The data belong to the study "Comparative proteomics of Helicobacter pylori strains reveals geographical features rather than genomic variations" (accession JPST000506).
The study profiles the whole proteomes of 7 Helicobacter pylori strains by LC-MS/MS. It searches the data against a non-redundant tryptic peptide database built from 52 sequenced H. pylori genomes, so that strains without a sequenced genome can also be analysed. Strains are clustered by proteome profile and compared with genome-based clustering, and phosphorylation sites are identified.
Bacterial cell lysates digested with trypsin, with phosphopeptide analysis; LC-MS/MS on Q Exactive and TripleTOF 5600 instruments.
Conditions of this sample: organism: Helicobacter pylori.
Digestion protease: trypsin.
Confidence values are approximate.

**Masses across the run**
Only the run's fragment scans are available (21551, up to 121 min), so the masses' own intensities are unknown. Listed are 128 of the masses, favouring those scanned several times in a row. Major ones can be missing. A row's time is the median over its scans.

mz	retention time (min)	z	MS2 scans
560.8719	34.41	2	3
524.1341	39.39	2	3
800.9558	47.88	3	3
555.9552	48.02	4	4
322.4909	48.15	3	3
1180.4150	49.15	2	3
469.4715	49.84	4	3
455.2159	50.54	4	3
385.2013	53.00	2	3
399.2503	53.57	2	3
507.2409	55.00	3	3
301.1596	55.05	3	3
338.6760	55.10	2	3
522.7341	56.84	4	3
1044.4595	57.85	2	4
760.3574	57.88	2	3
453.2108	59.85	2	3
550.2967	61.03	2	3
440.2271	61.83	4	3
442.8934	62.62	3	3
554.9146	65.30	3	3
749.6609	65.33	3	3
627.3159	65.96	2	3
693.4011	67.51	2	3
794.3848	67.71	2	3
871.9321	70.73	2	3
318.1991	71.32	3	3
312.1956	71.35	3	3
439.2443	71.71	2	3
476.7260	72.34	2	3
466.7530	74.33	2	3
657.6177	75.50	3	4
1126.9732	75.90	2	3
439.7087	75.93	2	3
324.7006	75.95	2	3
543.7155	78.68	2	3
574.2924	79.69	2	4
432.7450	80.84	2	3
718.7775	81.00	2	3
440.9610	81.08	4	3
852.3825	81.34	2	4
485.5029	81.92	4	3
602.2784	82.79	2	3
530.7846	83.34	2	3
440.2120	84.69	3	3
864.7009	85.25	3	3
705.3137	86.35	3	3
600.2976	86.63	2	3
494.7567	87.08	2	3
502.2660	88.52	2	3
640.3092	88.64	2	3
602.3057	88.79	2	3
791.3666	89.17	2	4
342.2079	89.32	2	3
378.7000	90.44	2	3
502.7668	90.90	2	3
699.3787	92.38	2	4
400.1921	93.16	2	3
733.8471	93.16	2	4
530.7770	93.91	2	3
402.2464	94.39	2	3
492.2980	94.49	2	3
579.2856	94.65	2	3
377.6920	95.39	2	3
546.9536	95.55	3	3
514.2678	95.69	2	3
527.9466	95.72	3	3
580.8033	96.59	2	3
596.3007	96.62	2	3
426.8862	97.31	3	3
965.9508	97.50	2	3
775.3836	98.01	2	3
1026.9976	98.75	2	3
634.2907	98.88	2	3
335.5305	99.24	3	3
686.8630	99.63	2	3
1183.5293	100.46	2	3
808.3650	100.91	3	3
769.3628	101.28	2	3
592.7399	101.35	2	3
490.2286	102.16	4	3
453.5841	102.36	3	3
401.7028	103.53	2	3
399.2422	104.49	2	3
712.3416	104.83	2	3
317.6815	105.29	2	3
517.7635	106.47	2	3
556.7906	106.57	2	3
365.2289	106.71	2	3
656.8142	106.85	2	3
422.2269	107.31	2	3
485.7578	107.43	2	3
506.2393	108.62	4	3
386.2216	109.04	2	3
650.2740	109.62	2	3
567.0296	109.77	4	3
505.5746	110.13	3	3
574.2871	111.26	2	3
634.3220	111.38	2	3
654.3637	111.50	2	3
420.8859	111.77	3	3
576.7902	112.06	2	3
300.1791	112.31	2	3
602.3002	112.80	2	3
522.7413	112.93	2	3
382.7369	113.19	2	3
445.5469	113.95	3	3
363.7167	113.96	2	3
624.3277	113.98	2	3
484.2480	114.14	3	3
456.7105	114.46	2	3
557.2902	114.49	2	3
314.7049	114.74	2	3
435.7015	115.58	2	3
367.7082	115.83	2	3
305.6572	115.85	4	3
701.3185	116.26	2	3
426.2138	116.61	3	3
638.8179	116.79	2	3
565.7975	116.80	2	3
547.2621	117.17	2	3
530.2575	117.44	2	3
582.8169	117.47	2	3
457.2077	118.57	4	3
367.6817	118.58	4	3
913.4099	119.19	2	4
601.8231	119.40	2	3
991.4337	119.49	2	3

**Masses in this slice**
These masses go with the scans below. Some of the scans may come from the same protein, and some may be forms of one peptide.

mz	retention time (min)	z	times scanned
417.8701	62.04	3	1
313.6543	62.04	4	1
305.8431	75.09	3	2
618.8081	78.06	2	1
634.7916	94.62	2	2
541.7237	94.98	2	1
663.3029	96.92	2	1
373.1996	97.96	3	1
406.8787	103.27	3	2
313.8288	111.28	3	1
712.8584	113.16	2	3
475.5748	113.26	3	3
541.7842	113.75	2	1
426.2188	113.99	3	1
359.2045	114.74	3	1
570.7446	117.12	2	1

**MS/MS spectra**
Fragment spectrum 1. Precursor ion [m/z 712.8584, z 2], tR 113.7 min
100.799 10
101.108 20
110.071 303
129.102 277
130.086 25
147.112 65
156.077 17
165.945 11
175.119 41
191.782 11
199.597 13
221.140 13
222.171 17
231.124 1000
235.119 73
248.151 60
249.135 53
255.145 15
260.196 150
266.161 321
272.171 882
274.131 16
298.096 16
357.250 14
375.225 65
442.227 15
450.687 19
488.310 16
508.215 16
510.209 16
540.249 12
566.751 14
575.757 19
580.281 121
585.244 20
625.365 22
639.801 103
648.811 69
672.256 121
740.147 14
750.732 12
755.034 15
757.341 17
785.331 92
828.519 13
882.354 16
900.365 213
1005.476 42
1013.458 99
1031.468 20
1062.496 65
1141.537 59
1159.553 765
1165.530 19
Putative IDs: {"KHPGGYC(+57.02)HIDLK": "firm"}
Source protein: a variant or close relative of Peptide methionine sulfoxide reductase MsrA/MsrB (msrAB, O25011)
Peak assignments:
y10: 1159.553
b2: 266.161
imm. H: 110.071
y1-H2O: 129.102
y2: 260.196
y10(2+): 580.281
internal PGGYC(+57.02)H: 672.256
b11(2+): 639.801
internal HP: 235.119
y11(2+): 648.811
y1: 147.112
y9: 1062.496
y3: 375.225
b2-H2O: 248.151
y10-H2O: 1141.537
b2-NH3: 249.135
y8: 1005.476
y1-NH3: 130.086
y5: 625.365
a1: 101.108
internal C(+57.02)H: 298.096
y4: 488.310

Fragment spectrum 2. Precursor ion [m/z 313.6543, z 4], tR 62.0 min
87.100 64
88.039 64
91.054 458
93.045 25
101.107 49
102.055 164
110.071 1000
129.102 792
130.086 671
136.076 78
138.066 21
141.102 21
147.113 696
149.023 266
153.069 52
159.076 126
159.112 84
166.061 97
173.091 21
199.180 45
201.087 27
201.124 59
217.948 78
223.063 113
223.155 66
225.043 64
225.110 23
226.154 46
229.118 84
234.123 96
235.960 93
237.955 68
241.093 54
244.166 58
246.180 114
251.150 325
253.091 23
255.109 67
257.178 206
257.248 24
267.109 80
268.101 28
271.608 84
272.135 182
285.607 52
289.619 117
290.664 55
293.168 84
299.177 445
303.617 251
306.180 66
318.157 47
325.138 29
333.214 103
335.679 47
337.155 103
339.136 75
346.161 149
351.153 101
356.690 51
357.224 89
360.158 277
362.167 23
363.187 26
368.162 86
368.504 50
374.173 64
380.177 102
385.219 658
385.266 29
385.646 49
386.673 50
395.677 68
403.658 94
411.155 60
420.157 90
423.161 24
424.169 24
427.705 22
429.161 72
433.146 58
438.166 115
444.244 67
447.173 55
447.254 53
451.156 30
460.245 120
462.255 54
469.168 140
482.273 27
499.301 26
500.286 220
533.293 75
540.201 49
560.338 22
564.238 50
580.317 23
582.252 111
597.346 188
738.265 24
Putative IDs: {"LHESDHAESVK": "firm"}
Source protein: Peptide methionine sulfoxide reductase MsrA/MsrB (msrAB, O25011)
Peak assignments:
imm. H: 110.071
y1-H2O: 129.102
y1: 147.113
y1-NH3: 130.086
b2: 251.150
b6(2+): 360.158
imm. E: 102.055
internal HESD: 469.168
y2: 246.180
b5: 582.252
y3: 333.214
y10(3+): 380.177
b6-H2O(2+): 351.153
y5: 533.293
b7(2+): 395.677
y4-H2O: 444.244
a2: 223.155
imm. D: 88.039
y4: 462.255
b7-H2O(2+): 386.673
b5-H2O: 564.238
imm. K: 101.107
y6(2+): 335.679
b4-H2O(2+): 225.110
y8-H2O(2+): 427.705

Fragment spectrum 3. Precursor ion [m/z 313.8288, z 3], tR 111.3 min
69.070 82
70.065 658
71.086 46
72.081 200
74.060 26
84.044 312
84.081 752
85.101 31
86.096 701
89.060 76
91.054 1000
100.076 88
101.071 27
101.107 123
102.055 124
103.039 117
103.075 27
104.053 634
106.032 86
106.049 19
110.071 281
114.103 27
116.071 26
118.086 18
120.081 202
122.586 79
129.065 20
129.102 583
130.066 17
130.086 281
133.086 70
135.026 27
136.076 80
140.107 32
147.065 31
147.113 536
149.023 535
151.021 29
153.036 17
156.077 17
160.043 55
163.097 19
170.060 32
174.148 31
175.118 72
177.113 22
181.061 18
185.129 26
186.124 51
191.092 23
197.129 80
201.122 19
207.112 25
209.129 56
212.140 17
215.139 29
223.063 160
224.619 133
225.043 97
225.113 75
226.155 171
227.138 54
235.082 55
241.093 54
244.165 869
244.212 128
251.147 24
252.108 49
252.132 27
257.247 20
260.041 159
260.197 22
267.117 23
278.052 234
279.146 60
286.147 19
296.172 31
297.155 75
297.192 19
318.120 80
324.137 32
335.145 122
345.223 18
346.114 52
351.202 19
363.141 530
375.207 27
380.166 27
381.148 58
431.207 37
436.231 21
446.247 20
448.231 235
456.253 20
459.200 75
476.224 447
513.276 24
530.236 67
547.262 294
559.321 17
Putative IDs: {"ENHIAMPK": "good"}
Source protein: Integral membrane protein (BCM300_00237, A0A238GTW8)
Peak assignments:
y2: 244.165
imm. K-NH3: 84.081
imm. L/I: 86.096
imm. P: 70.065
imm. M: 104.053
y1-H2O: 129.102
y1: 147.113
b3-H2O: 363.141
b4-H2O: 476.224
imm. E-H2O: 84.044
b5-H2O: 547.262
y1-NH3: 130.086
imm. H: 110.071
y2-H2O: 226.155
a1: 102.055
imm. K: 101.107
y2(2+): 122.586
b3: 381.148
y2-NH3: 227.138
internal NH: 252.108
y3: 375.207
y1(2+): 74.060
internal IA: 185.129
internal NHIA: 436.231
y4: 446.247
y5: 559.321

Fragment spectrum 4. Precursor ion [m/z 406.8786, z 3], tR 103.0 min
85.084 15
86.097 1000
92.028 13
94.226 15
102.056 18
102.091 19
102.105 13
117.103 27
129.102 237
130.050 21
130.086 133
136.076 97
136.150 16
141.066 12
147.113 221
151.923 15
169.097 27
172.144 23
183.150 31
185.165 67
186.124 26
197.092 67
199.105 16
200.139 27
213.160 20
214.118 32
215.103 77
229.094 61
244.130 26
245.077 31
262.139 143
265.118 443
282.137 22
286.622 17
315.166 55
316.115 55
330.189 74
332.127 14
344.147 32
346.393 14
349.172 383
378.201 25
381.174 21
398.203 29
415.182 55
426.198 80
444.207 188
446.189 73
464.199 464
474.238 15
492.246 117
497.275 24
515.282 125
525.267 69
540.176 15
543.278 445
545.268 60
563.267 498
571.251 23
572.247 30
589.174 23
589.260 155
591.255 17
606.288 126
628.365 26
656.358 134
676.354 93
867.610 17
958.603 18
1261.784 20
Putative IDs: {"KADEVIVDSDK": "firm"}
Source protein: a variant or close relative of Peptide methionine sulfoxide reductase MsrA/MsrB (msrAB, O25011)
Peak assignments:
imm. L/I: 86.097
y5: 563.267
y4: 464.199
b5: 543.278
y3: 349.172
y1-H2O: 129.102
y1: 147.113
b4: 444.207
y2: 262.139
b6: 656.358
y1-NH3: 130.086
a5: 515.282
y6: 676.354
b4-H2O: 426.198
internal VD: 215.103
y4-H2O: 446.189
b5-H2O: 525.267
internal VI-CO: 185.165
internal ADEV: 415.182
internal ADE: 316.115
b3: 315.166
internal DEV: 344.147
internal DE: 245.077
b2: 200.139
y2-H2O: 244.130
a6: 628.365
a2: 172.144
y5(2+): 282.137
internal VI: 213.160
imm. E: 102.056

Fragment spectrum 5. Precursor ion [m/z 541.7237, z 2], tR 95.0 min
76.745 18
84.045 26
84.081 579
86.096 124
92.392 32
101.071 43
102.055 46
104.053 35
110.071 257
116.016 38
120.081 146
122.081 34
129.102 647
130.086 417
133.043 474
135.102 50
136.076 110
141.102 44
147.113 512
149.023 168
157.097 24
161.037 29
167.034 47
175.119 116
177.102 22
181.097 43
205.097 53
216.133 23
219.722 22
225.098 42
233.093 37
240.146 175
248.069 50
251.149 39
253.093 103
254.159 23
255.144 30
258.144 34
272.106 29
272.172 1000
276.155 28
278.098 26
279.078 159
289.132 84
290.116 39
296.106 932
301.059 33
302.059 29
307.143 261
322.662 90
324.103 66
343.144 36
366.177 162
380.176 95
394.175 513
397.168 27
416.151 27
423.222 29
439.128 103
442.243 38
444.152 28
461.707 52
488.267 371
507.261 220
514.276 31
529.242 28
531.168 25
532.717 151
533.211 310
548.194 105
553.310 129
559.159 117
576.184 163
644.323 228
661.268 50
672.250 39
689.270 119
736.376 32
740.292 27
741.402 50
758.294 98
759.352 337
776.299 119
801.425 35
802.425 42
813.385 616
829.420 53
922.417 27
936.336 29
Putative IDs: {"C(+57.02)YDHLSC(+57.02)K": "firm"}
Source protein: a variant or close relative of Replicative DNA helicase DnaB (dnaB, O25916)
Peak assignments:
a2: 296.106
y1-H2O: 129.102
imm. K-NH3: 84.081
y3: 394.175
y1: 147.113
a1: 133.043
y1-NH3: 130.086
y6: 759.352
prec-NH3(2+): 533.211
y2: 307.143
imm. H: 110.071
y5: 644.323
y4: 507.261
b4: 576.184
internal DHL: 366.177
prec-H2O(2+): 532.717
imm. L/I: 86.096
b5: 689.270
b6: 776.299
imm. Y: 136.076
a4: 548.194
internal DH: 253.093
b3: 439.128
b6-H2O: 758.294
y6(2+): 380.176
y5(2+): 322.662
y2-H2O: 289.132
b2: 324.103
y7(2+): 461.707
internal SC(+57.02): 248.069
internal DH-CO: 225.098
internal HL: 251.149
y2-NH3: 290.116
b7: 936.336
internal YDHL: 529.242
y7: 922.417

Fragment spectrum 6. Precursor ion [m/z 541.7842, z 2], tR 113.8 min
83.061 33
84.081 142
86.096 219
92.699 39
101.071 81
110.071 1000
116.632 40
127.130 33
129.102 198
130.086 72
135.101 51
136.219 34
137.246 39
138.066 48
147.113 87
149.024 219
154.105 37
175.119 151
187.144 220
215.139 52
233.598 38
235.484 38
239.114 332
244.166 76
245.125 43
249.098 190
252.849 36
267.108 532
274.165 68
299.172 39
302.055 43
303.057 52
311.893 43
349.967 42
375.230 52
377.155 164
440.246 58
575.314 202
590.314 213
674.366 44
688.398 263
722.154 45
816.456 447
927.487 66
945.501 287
Putative IDs: {"HEQIAEISR": "firm"}
Source protein: Replicative DNA helicase DnaB (dnaB, O25916)
Peak assignments:
imm. H: 110.071
b2: 267.108
y7: 816.456
a2: 239.114
y8: 945.501
y6: 688.398
imm. L/I: 86.096
y5: 575.314
b2-H2O: 249.098
b3-H2O: 377.155
y1: 175.119
imm. Q: 101.071
y8-H2O: 927.487
y2-NH3: 245.125

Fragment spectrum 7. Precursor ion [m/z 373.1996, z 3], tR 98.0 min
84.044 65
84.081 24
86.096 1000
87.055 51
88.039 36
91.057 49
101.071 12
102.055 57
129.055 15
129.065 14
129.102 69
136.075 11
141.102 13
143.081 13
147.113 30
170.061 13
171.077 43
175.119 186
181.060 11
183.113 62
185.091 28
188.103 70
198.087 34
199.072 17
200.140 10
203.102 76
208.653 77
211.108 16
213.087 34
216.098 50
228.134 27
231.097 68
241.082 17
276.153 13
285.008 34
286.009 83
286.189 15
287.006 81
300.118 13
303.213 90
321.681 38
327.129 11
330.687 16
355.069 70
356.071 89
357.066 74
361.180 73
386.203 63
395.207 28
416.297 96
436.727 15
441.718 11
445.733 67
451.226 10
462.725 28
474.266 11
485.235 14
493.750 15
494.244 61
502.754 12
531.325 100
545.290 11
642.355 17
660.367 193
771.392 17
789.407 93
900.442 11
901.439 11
Putative IDs: {"INTEEDIKR": "firm"}
Source protein: Ribonucleoside-diphosphate reductase subunit alpha (nrdA, P55982)
Peak assignments:
imm. L/I: 86.096
y5: 660.367
y1: 175.119
y4: 531.325
y3: 416.297
y6: 789.407
y2: 303.213
y3(2+): 208.653
internal TE-CO: 203.102
internal NT-CO: 188.103
internal TE: 231.097
y7(2+): 445.733
imm. E-H2O: 84.044
y6-H2O(2+): 386.203
y8-NH3(2+): 494.244
imm. E: 102.055
imm. N: 87.055
internal NT: 216.098
y5-H2O(2+): 321.681
imm. D: 88.039
internal NT-H2O: 198.087
internal TE-H2O: 213.087
y6(2+): 395.207
b2: 228.134
imm. K-NH3: 84.081
y5-H2O: 642.355
y6-H2O: 771.392
b2-NH3: 211.108
y5(2+): 330.687
y2-NH3: 286.189
y8-H2O(2+): 493.750
y7-H2O(2+): 436.727
y8(2+): 502.754
a2: 200.140

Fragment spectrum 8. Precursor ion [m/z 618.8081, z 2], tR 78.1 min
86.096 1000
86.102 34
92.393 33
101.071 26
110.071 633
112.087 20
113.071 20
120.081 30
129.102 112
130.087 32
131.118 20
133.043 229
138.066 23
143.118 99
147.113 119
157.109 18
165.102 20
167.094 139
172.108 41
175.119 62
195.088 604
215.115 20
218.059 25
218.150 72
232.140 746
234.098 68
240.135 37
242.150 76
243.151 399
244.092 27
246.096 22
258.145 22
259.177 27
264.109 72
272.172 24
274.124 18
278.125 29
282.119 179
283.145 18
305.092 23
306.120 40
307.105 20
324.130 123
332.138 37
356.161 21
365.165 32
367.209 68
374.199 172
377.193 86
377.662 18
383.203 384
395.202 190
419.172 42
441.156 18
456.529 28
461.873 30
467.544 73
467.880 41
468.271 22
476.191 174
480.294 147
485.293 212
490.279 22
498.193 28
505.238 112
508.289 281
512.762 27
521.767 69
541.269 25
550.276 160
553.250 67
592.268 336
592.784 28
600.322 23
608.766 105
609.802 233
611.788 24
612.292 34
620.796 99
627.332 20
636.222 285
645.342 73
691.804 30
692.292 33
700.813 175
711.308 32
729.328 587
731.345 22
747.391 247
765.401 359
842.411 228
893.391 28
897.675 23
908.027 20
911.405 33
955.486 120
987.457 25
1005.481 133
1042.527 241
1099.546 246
Putative IDs: {"HGSLIHSASDGR": "firm"}
Source protein: Metalloendopeptidase like protein (NCTC13338_01021, A0A377IRH3)
Peak assignments:
imm. L/I: 86.096
y2: 232.140
imm. H: 110.071
b2: 195.088
y7: 729.328
y6: 592.268
b5: 508.289
y11: 1099.546
y10: 1042.527
prec-H2O(2+): 609.802
y8: 842.411
b4: 395.202
b3: 282.119
y11(2+): 550.276
a5: 480.294
a2: 167.094
b10: 1005.481
y9: 955.486
y5: 505.238
b4-H2O: 377.193
b6: 645.342
b3-H2O: 264.109
y10(2+): 521.767
a4: 367.209
y1: 175.119
internal GSL-H2O: 240.135
y7(2+): 365.165
y10-H2O(2+): 512.762
b10-H2O: 987.457
y11-H2O(2+): 541.269
internal GSL: 258.145
b5-H2O: 490.279
y7-H2O(2+): 356.161
b6-H2O: 627.332
imm. R-NH3: 112.087
y2-NH3: 215.115
y1-H2O: 157.109

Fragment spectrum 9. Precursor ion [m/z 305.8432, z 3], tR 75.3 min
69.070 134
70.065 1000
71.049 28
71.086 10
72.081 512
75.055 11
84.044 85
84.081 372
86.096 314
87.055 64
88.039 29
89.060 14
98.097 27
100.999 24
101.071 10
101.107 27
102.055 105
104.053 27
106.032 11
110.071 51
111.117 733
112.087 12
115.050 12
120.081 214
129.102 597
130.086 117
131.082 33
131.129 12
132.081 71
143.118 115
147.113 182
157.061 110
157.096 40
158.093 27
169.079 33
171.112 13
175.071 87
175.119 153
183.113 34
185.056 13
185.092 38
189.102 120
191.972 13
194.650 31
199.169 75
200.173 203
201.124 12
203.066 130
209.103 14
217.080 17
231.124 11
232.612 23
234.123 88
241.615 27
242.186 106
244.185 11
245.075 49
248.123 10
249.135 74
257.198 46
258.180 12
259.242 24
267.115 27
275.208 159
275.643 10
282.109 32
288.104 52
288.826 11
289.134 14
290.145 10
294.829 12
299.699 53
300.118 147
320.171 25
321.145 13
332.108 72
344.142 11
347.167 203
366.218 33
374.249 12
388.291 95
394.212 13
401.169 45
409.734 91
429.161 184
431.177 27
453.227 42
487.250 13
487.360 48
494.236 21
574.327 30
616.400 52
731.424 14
Putative IDs: {"PSDEVLKK": "firm"}
Source protein: Peptide methionine sulfoxide reductase MsrA/MsrB (msrAB, O25011)
Peak assignments:
imm. P: 70.065
y1-H2O: 129.102
imm. V: 72.081
imm. K-NH3: 84.081
imm. L/I: 86.096
b4: 429.161
y1: 147.113
y2: 275.208
b3: 300.118
y1-NH3: 130.086
imm. E: 102.055
y3: 388.291
y7(2+): 409.734
imm. E-H2O: 84.044
internal SDE: 332.108
y5-H2O(2+): 299.699
y5: 616.400
y4: 487.360
y2-H2O: 257.198
a4: 401.169
a2: 157.096
b2: 185.092
y6(2+): 366.218
b3-H2O: 282.109
y3(2+): 194.650
imm. D: 88.039
imm. K: 101.107
internal SDEV: 431.177
y6: 731.424
y2-NH3: 258.180
y4(2+): 244.185
internal DEV: 344.142

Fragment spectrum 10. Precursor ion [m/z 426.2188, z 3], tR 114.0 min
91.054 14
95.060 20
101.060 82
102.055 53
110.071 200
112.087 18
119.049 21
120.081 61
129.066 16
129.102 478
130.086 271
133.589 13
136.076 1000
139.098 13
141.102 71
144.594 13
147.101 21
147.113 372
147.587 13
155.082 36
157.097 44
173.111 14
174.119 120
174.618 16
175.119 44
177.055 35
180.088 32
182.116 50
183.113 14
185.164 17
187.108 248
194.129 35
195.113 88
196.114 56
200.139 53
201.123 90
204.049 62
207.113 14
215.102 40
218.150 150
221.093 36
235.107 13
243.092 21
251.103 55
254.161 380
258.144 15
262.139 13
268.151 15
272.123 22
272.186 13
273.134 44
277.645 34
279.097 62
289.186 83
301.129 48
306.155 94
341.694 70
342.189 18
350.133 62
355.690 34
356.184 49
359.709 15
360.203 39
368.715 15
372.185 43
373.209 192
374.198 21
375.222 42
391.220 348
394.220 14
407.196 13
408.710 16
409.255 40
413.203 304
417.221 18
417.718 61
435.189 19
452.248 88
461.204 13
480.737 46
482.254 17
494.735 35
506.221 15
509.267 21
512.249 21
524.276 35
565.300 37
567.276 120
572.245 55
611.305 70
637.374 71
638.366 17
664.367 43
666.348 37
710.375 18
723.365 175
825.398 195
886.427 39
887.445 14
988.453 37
Putative IDs: {"RPHYGVDYAAK": "firm"}
Source protein: Metalloendopeptidase like protein (NCTC13338_01021, A0A377IRH3)
Peak assignments:
imm. Y: 136.076
y1-H2O: 129.102
b2: 254.161
y1: 147.113
b3: 391.220
b7(2+): 413.203
y1-NH3: 130.086
b3-H2O(2+): 187.108
imm. H: 110.071
b7: 825.398
b3-H2O: 373.209
y7: 723.365
y2: 218.150
y5: 567.276
b5(2+): 306.155
y2-NH3: 201.123
y4: 452.248
y3: 289.186
b5: 611.305
internal DYA: 350.133
internal DY: 279.097
b3(2+): 196.114
internal DY-CO: 251.103
y2-H2O: 200.139
internal HY: 301.129
internal HY-CO: 273.134
internal GV: 157.097
internal VD: 215.102
y8: 886.427
b8: 988.453
y6: 666.348
internal YG: 221.093
b8(2+): 494.735
b6(2+): 355.690
b4(2+): 277.645
internal GVD: 272.123
y9(2+): 512.249
internal YGVD: 435.189
b6: 710.375
imm. R-NH3: 112.087
internal YA-CO: 207.113
internal YA: 235.107

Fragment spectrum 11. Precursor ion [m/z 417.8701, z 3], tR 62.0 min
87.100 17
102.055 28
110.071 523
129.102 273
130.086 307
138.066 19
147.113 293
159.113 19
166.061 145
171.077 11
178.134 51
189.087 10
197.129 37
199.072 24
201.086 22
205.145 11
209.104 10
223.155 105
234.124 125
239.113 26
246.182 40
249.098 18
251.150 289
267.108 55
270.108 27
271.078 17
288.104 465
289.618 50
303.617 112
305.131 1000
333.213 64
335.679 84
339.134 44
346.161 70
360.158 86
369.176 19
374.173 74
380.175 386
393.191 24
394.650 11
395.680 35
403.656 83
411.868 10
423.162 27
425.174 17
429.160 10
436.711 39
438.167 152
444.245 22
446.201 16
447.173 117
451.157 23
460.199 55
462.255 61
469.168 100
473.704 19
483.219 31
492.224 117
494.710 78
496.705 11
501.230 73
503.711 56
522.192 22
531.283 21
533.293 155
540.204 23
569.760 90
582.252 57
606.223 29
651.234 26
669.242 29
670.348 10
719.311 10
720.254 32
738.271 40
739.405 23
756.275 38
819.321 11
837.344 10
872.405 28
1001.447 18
Same neutral mass as scan 2, at another charge and at about the same time. Recurring here: scan 2's b7(2+), y1, y2, y3, y4, y5, y6(2+) and y10(3+).
Putative IDs: {"LHESDHAESVK": "firm"}
Source protein: Peptide methionine sulfoxide reductase MsrA/MsrB (msrAB, O25011)
Peak assignments:
imm. H: 110.071
y10(3+): 380.175
y1-NH3: 130.086
y1: 147.113
b2: 251.150
y1-H2O: 129.102
y5: 533.293
y9-H2O(2+): 492.224
a2: 223.155
internal HESD: 469.168
y10(2+): 569.760
b6(2+): 360.158
y6(2+): 335.679
b9-H2O(2+): 494.710
y9(2+): 501.230
y3: 333.213
y4: 462.255
b5: 582.252
b9(2+): 503.711
b8(2+): 460.199
internal HE: 267.108
y2: 246.182
y8(2+): 436.711
b7(2+): 395.680
y8: 872.405
imm. E: 102.055
internal HE-CO: 239.113
y7(2+): 393.191
y4-H2O: 444.245
internal AE: 201.086
y9: 1001.447
internal HE-H2O: 249.098
y6: 670.348
b6: 719.311
prec-H2O(3+): 411.868
internal HA: 209.104

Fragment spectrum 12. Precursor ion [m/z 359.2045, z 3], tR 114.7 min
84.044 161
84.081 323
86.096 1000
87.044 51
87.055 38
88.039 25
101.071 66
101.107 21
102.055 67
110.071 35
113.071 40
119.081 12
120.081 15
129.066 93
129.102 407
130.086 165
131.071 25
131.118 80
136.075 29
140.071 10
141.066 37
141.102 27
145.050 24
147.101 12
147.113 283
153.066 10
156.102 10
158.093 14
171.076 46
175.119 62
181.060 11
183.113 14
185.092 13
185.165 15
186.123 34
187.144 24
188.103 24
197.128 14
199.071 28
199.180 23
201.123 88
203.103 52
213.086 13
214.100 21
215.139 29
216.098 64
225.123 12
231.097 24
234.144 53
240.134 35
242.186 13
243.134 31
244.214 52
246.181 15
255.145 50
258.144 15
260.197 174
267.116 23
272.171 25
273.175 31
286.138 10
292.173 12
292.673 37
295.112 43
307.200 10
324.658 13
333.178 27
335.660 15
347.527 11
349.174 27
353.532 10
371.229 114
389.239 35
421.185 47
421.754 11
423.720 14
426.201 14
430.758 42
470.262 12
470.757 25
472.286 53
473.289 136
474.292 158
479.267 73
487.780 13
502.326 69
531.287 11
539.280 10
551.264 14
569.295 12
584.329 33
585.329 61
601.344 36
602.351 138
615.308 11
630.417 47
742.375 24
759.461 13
Putative IDs: {"TNTEKLELK": "firm"}
Source protein: Large ribosomal subunit protein bL33 (rpmG, P66217)
Peak assignments:
imm. L/I: 86.096
y1-H2O: 129.102
imm. K-NH3: 84.081
y1: 147.113
y2: 260.197
y1-NH3: 130.086
imm. E-H2O: 84.044
y3-H2O: 371.229
y8-NH3(2+): 479.267
y4: 502.326
imm. E: 102.055
b2: 216.098
y5: 630.417
y7(2+): 430.758
imm. N: 87.055
y3: 389.239
b2-NH3: 199.071
a2: 188.103
imm. K: 101.107
y2-H2O: 242.186
y8(2+): 487.780
y6: 759.461
y7-H2O(2+): 421.754
prec-NH3(3+): 353.532
y5-NH3(2+): 307.200

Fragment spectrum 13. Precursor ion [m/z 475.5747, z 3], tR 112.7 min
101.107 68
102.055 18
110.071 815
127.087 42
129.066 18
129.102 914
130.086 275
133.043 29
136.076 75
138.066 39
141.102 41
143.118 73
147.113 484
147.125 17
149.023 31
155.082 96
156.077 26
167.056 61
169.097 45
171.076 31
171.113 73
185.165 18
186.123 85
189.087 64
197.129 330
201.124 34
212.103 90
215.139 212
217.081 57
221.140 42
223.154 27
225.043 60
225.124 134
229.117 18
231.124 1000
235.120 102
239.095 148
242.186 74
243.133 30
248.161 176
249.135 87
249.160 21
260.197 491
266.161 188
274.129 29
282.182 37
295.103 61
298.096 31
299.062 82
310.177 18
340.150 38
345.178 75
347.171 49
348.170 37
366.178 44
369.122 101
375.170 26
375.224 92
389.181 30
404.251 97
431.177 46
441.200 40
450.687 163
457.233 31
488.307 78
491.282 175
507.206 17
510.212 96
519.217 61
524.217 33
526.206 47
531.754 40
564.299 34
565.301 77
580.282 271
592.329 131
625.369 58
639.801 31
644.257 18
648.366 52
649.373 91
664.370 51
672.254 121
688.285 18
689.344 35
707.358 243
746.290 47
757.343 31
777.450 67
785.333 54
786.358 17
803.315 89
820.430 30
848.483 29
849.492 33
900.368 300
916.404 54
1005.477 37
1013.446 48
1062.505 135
The same neutral mass as scan 1, at another charge. Recurring here: scan 1's y1, y2, y3, y4, y5, y8, y9 and y10(2+).
Putative IDs: {"KHPGGYC(+57.02)HIDLK": "firm"}
Source protein: a variant or close relative of Peptide methionine sulfoxide reductase MsrA/MsrB (msrAB, O25011)
Peak assignments:
y1-H2O: 129.102
imm. H: 110.071
y2: 260.197
y1: 147.113
y1-NH3: 130.086
y10(2+): 580.282
b2: 266.161
y9: 1062.505
internal PGGYC(+57.02)H: 672.254
y3: 375.224
internal PGG: 212.103
b2-NH3: 249.135
y4: 488.307
imm. Y: 136.076
y2-H2O: 242.186
a1: 101.107
y5: 625.369
internal C(+57.02)HID: 526.206
internal HID: 366.178
y9(2+): 531.754
y8: 1005.477
b11(2+): 639.801
imm. C(cam): 133.043

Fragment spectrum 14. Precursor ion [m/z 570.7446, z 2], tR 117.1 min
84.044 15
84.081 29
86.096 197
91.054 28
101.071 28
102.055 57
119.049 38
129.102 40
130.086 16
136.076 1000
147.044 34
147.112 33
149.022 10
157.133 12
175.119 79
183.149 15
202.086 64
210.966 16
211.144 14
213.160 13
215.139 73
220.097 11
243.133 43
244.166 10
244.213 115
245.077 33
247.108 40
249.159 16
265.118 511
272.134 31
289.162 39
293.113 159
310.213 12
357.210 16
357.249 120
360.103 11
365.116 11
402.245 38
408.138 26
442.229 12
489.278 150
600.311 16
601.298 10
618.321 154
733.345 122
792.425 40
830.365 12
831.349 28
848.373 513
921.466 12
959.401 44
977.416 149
Putative IDs: {"YEDDESLNR": "firm"}
Source protein: Peptide methionine sulfoxide reductase MsrA/MsrB (msrAB, O25011)
Peak assignments:
imm. Y: 136.076
y7: 848.373
a2: 265.118
imm. L/I: 86.096
b2: 293.113
y5: 618.321
y4: 489.278
y8: 977.416
y6: 733.345
y1: 175.119
imm. E: 102.055
y8-H2O: 959.401
y2: 289.162
y3: 402.245
internal ED: 245.077
y2-NH3: 272.134
y7-NH3: 831.349
b3: 408.138
y5-H2O: 600.311
imm. E-H2O: 84.044
y7-H2O: 830.365
internal EDD: 360.103
y5-NH3: 601.298

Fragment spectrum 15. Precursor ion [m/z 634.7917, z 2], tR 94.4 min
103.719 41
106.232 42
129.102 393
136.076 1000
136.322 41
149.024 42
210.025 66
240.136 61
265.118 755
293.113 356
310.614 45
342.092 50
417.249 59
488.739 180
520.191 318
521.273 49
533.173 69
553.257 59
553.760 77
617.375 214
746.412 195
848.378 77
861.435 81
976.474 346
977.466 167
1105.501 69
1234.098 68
Against scan 14, the neutral mass is about 128.09 Da heavier. Recurring here: that scan's b2. Moved by the same mass: scan 14's y2 to 417.249 (y3 here), y4 to 617.375 (y5 here), y5 to 746.412 (y6 here), y6 to 861.435 (y7 here), y7 to 976.474 (y8 here).
Putative IDs: {"YEDDESLNRK": "firm"}
Source protein: Peptide methionine sulfoxide reductase MsrA/MsrB (msrAB, O25011)
Peak assignments:
imm. Y: 136.076
a2: 265.118
y1-H2O: 129.102
b2: 293.113
y8: 976.474
y5: 617.375
y6: 746.412
y8(2+): 488.739
y7: 861.435
y9(2+)+i: 553.760
y9: 1105.501
y3: 417.249
y9(2+): 553.257

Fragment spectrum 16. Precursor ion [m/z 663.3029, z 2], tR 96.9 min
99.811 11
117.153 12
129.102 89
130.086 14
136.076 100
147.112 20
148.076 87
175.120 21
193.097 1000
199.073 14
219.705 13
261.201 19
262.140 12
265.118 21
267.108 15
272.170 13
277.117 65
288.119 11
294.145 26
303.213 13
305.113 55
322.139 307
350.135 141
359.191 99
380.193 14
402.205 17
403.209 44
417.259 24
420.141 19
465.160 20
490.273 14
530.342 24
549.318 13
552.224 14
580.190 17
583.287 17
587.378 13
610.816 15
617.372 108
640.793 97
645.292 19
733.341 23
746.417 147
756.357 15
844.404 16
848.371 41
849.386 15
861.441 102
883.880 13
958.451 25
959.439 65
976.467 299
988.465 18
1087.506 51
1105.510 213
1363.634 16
Against scan 15, this peptide measures about 57.02 Da heavier. Shared peaks include scan 15's y3, y5, y6, y7, y8 and y9. Moved by the same mass: scan 15's b2 to 350.135.
Putative IDs: {"(+57.02)-YEDDESLNRK": "fair"}
Source protein: Peptide methionine sulfoxide reductase MsrA/MsrB (msrAB, O25011), if the peptide is right
Peak assignments:
a1: 193.097
a2: 322.139
y8: 976.467
y9: 1105.510
y6: 746.417
b2: 350.135
y5: 617.372
y7: 861.441
imm. Y: 136.076
y1-H2O: 129.102
y8-NH3: 959.439
y9-H2O: 1087.506
y8-H2O: 958.451
y3: 417.259
y4: 530.342
y1: 147.112
b3: 465.160
b4: 580.190
y1-NH3: 130.086
y2: 303.213

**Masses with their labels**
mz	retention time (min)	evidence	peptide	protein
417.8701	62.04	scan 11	LHESDHAESVK	msrAB
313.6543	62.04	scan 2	LHESDHAESVK	msrAB
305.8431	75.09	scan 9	PSDEVLKK	msrAB
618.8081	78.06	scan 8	HGSLIHSASDGR	Metalloendopeptidase like protein (A0A377IRH3)
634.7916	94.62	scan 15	YEDDESLNRK	msrAB
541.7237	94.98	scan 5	C(+57.02)YDHLSC(+57.02)K	a variant or close relative of dnaB
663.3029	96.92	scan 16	(+57.02)-YEDDESLNRK (uncertain)	msrAB, if the peptide is right
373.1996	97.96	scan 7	INTEEDIKR	nrdA
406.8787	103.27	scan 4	KADEVIVDSDK	a variant or close relative of msrAB
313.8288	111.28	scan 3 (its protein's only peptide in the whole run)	ENHIAMPK	Integral membrane protein (A0A238GTW8) (rests on one peptide)
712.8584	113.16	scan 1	KHPGGYC(+57.02)HIDLK	a variant or close relative of msrAB
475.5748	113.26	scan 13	KHPGGYC(+57.02)HIDLK	a variant or close relative of msrAB
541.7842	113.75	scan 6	HEQIAEISR	dnaB
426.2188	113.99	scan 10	RPHYGVDYAAK	Metalloendopeptidase like protein (A0A377IRH3)
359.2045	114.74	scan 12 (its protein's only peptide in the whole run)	TNTEKLELK	rpmG (rests on one peptide)
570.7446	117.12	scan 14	YEDDESLNR	msrAB

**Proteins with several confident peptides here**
- Scans 1, 2, 4, 9, 11, 13, 14 and 15: 6 peptides of Peptide methionine sulfoxide reductase MsrA/MsrB (msrAB, O25011) or of its close relatives. Scan 16 may belong here too.
- Scans 5 and 6: 2 peptides of Replicative DNA helicase DnaB (dnaB, O25916) or of its close relatives.
- Scans 8 and 10: 2 peptides of Metalloendopeptidase like protein (NCTC13338_01021, A0A377IRH3). These scans cover residues 260-282 of its 619 residues.